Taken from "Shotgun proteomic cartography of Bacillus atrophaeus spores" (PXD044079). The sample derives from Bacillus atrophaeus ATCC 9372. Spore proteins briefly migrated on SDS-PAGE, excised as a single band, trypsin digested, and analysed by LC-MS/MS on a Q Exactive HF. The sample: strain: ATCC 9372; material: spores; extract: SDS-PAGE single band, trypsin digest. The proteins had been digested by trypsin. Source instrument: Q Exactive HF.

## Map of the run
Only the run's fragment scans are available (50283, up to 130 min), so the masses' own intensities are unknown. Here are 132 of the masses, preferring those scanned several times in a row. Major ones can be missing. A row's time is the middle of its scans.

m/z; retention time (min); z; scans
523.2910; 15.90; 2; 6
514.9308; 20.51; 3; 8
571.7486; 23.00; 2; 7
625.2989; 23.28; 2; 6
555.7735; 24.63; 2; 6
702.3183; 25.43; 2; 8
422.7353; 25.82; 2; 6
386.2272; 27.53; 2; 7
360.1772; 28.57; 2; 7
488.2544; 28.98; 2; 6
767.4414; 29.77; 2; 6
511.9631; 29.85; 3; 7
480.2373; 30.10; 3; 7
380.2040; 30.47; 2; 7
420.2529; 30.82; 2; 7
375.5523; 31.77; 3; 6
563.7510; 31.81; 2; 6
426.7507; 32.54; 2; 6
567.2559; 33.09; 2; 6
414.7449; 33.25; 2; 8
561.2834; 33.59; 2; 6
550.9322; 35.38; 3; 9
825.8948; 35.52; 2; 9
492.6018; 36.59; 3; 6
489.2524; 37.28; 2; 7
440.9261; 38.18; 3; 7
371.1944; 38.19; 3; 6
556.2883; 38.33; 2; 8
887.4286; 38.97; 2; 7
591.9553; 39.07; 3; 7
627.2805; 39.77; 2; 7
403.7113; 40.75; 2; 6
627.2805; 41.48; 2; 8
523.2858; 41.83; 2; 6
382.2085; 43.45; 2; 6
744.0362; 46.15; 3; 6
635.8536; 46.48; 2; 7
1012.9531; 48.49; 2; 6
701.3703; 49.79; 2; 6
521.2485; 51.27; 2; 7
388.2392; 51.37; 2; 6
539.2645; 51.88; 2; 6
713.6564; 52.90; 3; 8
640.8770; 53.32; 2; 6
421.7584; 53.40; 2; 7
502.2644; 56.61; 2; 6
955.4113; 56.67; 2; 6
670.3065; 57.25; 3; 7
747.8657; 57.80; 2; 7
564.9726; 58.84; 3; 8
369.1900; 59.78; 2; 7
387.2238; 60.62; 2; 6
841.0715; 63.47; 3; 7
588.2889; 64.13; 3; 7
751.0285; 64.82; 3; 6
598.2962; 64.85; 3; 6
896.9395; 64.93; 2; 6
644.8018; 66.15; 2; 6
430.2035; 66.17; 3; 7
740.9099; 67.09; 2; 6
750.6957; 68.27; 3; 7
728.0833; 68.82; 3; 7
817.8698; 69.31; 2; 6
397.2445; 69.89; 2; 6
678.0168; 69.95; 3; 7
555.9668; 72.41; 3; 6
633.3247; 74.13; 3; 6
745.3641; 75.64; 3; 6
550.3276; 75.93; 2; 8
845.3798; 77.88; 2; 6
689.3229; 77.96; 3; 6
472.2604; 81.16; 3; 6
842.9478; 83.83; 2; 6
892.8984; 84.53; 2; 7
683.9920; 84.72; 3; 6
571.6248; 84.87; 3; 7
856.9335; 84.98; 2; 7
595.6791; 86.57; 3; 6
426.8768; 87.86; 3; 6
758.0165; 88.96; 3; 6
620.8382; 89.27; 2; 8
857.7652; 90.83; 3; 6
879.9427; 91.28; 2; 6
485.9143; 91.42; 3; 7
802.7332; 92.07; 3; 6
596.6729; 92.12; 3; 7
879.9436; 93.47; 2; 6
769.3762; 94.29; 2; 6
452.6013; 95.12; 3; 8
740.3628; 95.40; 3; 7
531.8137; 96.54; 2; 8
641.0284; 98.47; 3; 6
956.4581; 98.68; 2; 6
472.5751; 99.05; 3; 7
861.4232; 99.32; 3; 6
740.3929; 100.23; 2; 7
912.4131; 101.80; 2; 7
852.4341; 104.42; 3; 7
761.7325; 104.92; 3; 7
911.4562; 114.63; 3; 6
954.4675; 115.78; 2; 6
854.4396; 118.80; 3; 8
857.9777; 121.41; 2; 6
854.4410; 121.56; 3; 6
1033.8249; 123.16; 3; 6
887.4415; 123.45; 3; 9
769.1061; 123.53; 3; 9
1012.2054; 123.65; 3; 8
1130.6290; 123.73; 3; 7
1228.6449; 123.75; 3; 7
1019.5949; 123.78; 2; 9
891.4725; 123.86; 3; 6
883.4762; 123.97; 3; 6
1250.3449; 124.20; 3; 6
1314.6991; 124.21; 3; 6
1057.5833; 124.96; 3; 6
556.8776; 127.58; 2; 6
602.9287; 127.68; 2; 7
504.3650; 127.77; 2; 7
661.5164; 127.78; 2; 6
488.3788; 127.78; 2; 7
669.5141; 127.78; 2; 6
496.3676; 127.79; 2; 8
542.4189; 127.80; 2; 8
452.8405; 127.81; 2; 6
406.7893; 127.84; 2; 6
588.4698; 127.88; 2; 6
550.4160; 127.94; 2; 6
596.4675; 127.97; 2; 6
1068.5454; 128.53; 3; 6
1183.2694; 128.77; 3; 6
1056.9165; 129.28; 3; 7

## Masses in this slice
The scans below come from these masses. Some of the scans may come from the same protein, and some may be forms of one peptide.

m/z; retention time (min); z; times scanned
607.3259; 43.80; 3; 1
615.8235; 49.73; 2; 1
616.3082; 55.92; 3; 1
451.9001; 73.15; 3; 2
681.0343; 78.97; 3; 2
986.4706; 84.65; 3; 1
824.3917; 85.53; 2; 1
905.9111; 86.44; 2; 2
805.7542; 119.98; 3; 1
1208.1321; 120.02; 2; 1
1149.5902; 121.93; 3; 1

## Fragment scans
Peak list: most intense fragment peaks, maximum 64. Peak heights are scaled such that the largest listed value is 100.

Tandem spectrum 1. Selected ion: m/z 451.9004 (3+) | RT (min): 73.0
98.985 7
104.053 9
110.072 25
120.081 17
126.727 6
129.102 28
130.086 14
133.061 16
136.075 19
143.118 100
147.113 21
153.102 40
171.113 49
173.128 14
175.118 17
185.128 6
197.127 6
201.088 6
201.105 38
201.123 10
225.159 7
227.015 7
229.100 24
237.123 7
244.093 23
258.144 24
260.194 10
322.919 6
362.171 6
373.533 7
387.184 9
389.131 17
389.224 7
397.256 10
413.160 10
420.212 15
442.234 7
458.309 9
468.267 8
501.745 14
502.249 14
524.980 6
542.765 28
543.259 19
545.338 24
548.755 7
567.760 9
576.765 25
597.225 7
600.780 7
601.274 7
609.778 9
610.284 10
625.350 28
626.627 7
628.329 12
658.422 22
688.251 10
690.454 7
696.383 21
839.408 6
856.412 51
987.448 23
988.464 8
Ions assigned:
147.113,y1 +K
260.194,y2 +I
397.256,y3 +H
625.350,y5 +PM
696.383,y6 +A
856.412,y7 +C[Carbamidomethyl]
987.448,y8 +M
542.765,y9^2 +P
362.171,y9^3
171.113,b2 +GI
129.102,y1-H2O
130.086,y1-NH3
153.102,b2-H2O
143.118,a2
197.127,internal VP
201.105,internal PM-CO
229.100,internal PM
389.131,internal PMC[Carbamidomethyl]
104.053,M immonium
110.072,H immonium
Candidates:
1. GIVPMC[Carbamidomethyl]APMHIK - 99%

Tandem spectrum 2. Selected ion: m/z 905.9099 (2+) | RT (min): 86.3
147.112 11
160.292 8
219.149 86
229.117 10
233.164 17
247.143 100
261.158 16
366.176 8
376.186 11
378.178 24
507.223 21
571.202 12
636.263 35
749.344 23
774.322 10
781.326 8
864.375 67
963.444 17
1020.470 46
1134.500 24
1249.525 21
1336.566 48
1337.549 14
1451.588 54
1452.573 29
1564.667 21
Ions assigned:
147.112,y1 +K
378.178,y3 +C[Carbamidomethyl]A
507.223,y4 +E
636.263,y5 +E
749.344,y6 +I
864.375,y7 +D
963.444,y8 +V
1020.470,y9 +G
1134.500,y10 +N
1249.525,y11 +D
1336.566,y12 +S
1451.588,y13 +D
1564.667,y14 +I
247.143,b2 +VF
774.322,b7-NH3
219.149,a2
229.117,internal ID
233.164,internal FI-CO
261.158,internal FI
376.186,internal FID
Candidates:
1. VFIDSDNGVDIEEC[Carbamidomethyl]AK - 99%

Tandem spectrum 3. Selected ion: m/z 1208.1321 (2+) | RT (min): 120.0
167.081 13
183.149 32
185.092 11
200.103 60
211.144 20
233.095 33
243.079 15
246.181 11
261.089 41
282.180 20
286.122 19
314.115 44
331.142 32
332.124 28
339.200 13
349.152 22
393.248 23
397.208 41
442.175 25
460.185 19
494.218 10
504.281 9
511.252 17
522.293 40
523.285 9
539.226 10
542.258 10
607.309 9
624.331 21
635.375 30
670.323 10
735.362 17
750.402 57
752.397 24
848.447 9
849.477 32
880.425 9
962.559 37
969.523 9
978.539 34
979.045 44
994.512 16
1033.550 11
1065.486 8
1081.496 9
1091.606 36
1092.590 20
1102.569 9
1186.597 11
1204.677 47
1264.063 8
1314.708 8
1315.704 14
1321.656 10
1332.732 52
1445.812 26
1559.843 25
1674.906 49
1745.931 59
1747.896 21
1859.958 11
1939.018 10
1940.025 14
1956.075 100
Ions assigned:
246.181,y2 +VK
393.248,y3 +F
522.293,y4 +E
635.375,y5 +I
750.402,y6 +D
849.477,y7 +V
962.559,y8 +L
1091.606,y9 +E
1204.677,y10 +L
1332.732,y11 +Q
1445.812,y12 +L
1559.843,y13 +N
1674.906,y14 +D
1745.931,y15 +A
1956.075,y17 +PI
978.539,y17^2
261.089,b2 +EM
332.124,b3 +A
460.185,b4 +Q
670.323,b6 +PI
504.281,y4-H2O
1314.708,y11-H2O
1315.704,y11-NH3
1939.018,y17-NH3
969.523,y17-H2O^2
1033.550,y18-H2O^2
243.079,b2-H2O
314.115,b3-H2O
442.175,b4-H2O
539.226,b5-H2O
1065.486,b10-H2O
233.095,a2
183.149,internal PI-CO
200.103,internal AQ
211.144,internal PI
282.180,internal PIA
331.142,internal MAQ
339.200,internal QPI
397.208,internal PIAD
511.252,internal PIADN
624.331,internal PIADNL
979.045,y17^2 M+1
1940.025,y17-NH3 M+1
Candidates:
1. EMAQPIADNLQLELVDIEFVK - 99%

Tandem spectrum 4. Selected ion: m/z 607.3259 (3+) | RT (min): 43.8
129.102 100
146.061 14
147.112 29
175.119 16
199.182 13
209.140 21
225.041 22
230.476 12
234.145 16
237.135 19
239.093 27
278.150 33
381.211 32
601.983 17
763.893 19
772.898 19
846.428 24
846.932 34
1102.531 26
Ions assigned:
147.112,y1 +K
278.150,y2 +M
1102.531,y9
772.898,y13^2
846.428,y14^2 +F
129.102,y1-H2O
763.893,y13-H2O^2
846.932,y14^2 M+1
Candidates:
1. KFEGKKPDQIELEMK - 90%

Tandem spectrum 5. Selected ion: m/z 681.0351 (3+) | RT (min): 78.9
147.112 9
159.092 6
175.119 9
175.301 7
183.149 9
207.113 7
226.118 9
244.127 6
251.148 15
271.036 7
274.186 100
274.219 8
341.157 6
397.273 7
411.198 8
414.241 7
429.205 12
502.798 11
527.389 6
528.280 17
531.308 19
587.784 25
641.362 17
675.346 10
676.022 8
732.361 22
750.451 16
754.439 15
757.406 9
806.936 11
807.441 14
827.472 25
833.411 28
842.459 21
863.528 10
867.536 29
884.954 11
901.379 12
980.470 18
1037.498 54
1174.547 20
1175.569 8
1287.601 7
Ions assigned:
175.119,y1 +R
274.186,y2 +V
675.346,y6
732.361,y7 +G
833.411,y8 +T
980.470,y9 +F
1037.498,y10 +G
1174.547,y11 +H
587.784,y11^2
757.406,y14^2 +LLL
806.936,y15^2 +V
842.459,y16^2 +A
429.205,b5
528.280,b6 +V
641.362,b7 +L
754.439,b8 +L
867.536,b9 +L
502.798,b10^2 +H
531.308,b11^2 +G
411.198,b5-H2O
244.127,internal DK
251.148,internal LH
807.441,y15^2 M+1
Candidates:
1. GGDKAVLLLHGFTGNTADVR - 99%

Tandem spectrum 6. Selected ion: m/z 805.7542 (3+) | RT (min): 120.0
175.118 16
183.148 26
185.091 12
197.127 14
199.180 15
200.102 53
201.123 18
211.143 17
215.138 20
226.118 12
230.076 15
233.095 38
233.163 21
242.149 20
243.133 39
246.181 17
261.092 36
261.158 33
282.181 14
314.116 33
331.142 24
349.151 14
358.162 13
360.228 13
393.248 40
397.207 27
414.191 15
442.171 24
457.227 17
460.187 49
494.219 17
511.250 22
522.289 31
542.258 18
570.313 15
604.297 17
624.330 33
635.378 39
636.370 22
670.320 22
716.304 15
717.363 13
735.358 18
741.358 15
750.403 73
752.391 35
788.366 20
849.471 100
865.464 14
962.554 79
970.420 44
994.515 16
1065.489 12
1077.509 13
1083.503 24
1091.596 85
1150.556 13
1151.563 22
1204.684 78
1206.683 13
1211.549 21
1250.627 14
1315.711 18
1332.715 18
The same neutral mass as scan 3, in a different charge state and at about the same time. The peaks in common include that scan's y4, y5, y6, y7, y8, y9, y10 and y11.
Ions assigned:
246.181,y2 +VK
393.248,y3 +F
197.127,y3^2
522.289,y4 +E
635.378,y5 +I
750.403,y6 +D
849.471,y7 +V
962.554,y8 +L
1091.596,y9 +E
1204.684,y10 +L
1332.715,y11 +Q
261.092,b2 +EM
460.187,b4 +AQ
670.320,b6 +PI
741.358,b7 +A
970.420,b9 +DN
1083.503,b10 +L
1211.549,b11 +Q
1315.711,y11-NH3
314.116,b3-H2O
442.171,b4-H2O
1065.489,b10-H2O
233.095,a2
183.148,internal PI-CO
200.102,internal AQ
211.143,internal PI
215.138,internal LE-CO
226.118,internal QP
230.076,internal DN
242.149,internal LQ
243.133,internal LE
282.181,internal PIA
331.142,internal MAQ
358.162,internal DIE
397.207,internal PIAD
457.227,internal ELVD
511.250,internal PIADN
624.330,internal PIADNL
Candidates:
1. EMAQPIADNLQLELVDIEFVK - 99%

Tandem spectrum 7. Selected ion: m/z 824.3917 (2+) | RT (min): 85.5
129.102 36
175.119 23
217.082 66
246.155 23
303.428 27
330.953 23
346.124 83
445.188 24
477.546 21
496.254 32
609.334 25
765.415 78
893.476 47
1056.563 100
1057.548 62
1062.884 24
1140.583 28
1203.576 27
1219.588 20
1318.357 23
Ions assigned:
175.119,y1 +R
246.155,y2 +A
496.254,y4 +SY
609.334,y5 +L
765.415,y7 +GV
893.476,y8 +Q
1056.563,y9 +Y
1203.576,y10 +M[Oxidation]
217.082,b2 +SE
346.124,b3 +E
445.188,b4 +V
Candidates:
1. SEEVM[Oxidation]YQGVLSYAR - 99%

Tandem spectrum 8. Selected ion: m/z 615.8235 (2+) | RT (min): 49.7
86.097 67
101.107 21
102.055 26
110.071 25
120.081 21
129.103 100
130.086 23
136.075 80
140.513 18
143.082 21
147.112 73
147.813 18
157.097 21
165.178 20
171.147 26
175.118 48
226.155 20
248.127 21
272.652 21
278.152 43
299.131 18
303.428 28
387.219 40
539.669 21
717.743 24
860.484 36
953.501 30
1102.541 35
Compared with scan 4, the neutral mass is about 589.32 Da lighter. Recurring here: that scan's y1, y2 and y9.
Ions assigned:
147.112,y1 +K
278.152,y2 +M
1102.541,y9
226.155,b2 +KP
129.103,y1-H2O
130.086,y1-NH3
101.107,a1
86.097,L/I immonium
102.055,E immonium
Candidates:
1. KPDQIELEMK - 90%

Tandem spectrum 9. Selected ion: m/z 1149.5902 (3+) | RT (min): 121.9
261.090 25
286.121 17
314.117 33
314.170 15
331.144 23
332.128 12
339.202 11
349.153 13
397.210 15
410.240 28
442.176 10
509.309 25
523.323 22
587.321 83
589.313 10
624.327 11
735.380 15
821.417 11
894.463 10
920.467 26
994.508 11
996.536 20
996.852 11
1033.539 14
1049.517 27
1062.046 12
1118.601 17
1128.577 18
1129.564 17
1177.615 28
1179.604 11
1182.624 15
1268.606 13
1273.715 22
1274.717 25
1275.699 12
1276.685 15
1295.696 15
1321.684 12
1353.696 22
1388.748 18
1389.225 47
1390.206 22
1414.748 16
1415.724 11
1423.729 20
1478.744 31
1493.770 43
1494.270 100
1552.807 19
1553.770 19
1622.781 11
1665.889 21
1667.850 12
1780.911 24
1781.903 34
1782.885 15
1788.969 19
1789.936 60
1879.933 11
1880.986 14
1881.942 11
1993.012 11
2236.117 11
Ions assigned:
735.380,y5
920.467,y7 +GQ
1049.517,y8 +E
1177.615,y9 +K
589.313,y9^2
1276.685,y10 +V
1423.729,y11 +F
1552.807,y12 +E
1665.889,y13 +I
1780.911,y14 +D
1879.933,y15 +V
1182.624,y19^2
1353.696,y22^2 +DNL
1389.225,y23^2 +A
1494.270,y25^2 +PI
261.090,b2 +EM
332.128,b3 +A
314.117,b3-H2O
442.176,b4-H2O
331.144,internal MAQ
339.202,internal QPI
397.210,internal PIAD
410.240,internal AQPI
1781.903,y14 M+1
Candidates:
1. EMAQPIADNLQ[Deamidated]LELVDIEFVKEGQNWFLR - 45%
2. EMAQPIADN[Deamidated]LQLELVDIEFVKEGQNWFLR - 25%
3. EMAQPIADNLQLELVDIEFVKEGQNWFLR at M+1 - 20%

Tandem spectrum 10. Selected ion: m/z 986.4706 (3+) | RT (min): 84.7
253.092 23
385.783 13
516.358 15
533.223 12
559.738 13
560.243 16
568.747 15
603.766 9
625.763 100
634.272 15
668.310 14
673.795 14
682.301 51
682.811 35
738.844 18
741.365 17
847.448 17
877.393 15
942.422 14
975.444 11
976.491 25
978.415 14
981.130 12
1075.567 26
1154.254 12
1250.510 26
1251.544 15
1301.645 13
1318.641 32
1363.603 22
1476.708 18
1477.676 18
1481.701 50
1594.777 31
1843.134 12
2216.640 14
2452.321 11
Ions assigned:
516.358,y4
847.448,y7 +TDD
976.491,y8 +E
1075.567,y9 +V
1318.641,y11 +NE
1481.701,y12 +Y
741.365,y12^2
1594.777,y13 +I
253.092,b2 +HD
634.272,b5 +HMI
978.415,b8 +NTE
533.223,b9^2 +S
568.747,b10^2 +A
1250.510,b11 +N
625.763,b11^2
1363.603,b12 +I
682.301,b12^2
1476.708,b13 +I
738.844,b13^2
877.393,b15^2 +YN
1301.645,y11-NH3
559.738,b10-H2O^2
673.795,b12-NH3^2
560.243,b10-H2O^2 M+1
Candidates:
1. HDHMINTESANIIYNEVETDDKQLK - 99%

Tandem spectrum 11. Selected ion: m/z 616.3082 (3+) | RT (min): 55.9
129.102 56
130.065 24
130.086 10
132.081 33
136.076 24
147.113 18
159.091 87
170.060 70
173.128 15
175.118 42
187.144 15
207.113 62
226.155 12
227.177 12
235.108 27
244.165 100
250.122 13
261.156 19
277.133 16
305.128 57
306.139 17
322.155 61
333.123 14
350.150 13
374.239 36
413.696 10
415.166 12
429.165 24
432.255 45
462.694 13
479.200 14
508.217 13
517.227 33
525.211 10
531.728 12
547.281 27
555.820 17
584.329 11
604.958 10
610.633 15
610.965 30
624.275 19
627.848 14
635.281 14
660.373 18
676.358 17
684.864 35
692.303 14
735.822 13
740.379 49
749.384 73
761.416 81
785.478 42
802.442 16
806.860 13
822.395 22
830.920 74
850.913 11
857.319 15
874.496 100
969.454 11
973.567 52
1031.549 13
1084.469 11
Ions assigned:
175.118,y1 +R
432.255,y3 +KE
547.281,y4 +D
660.373,y5 +L
761.416,y6 +T
874.496,y7 +I
973.567,y8 +V
555.820,y9^2 +H
584.329,y10^2 +G
627.848,y11^2 +S
684.864,y12^2 +N
749.384,y13^2 +E
830.920,y14^2 +Y
350.150,b2 +WY
479.200,b3 +E
676.358,y12-NH3^2
740.379,y13-H2O^2
822.395,y14-NH3^2
857.319,b7-NH3
429.165,b7-NH3^2
322.155,a2
610.633,precursor-NH3^3
136.076,Y immonium
159.091,W immonium
610.965,precursor-NH3^3 M+1
Candidates:
1. WYENSGHVITLDKER - 99%

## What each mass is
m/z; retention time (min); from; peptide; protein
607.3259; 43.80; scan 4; KFEGKKPDQIELEMK; Carboxylesterase (A0ABN3ZEH5)
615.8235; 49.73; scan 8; KPDQIELEMK; Carboxylesterase (A0ABN3ZEH5)
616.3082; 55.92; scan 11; WYENSGHVITLDKER; Carboxylesterase (A0ABN3ZEH5)
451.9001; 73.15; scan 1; GIVPMC[Carbamidomethyl]APMHIK; Carboxylesterase (A0ABN3ZEH5)
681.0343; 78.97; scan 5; GGDKAVLLLHGFTGNTADVR; Carboxylesterase (A0ABN3ZEH5)
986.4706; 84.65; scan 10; HDHMINTESANIIYNEVETDDKQLK; Carboxylesterase (A0ABN3ZEH5)
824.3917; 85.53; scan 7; SEEVM[Oxidation]YQGVLSYAR; Carboxylesterase (A0ABN3ZEH5)
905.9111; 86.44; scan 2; VFIDSDNGVDIEEC[Carbamidomethyl]AK; rimP
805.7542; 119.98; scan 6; EMAQPIADNLQLELVDIEFVK; rimP
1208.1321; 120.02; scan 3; EMAQPIADNLQLELVDIEFVK; rimP
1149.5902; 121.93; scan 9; EMAQPIADNLQ[Deamidated]LELVDIEFVKEGQNWFLR (uncertain); rimP

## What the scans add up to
- Scans 1, 4, 5, 7, 8, 10 and 11: 7 peptides of Carboxylesterase (BATR1942_14775, A0ABN3ZEH5). These scans cover residues 13-32, 110-135, 139-153 and 191-230 of its 246 residues.
- Scans 2, 3, 6 and 9: 3 peptides of Ribosome maturation factor RimP (rimP, A0ABM5LWW4). These scans cover residues 11-55 of its 157 residues.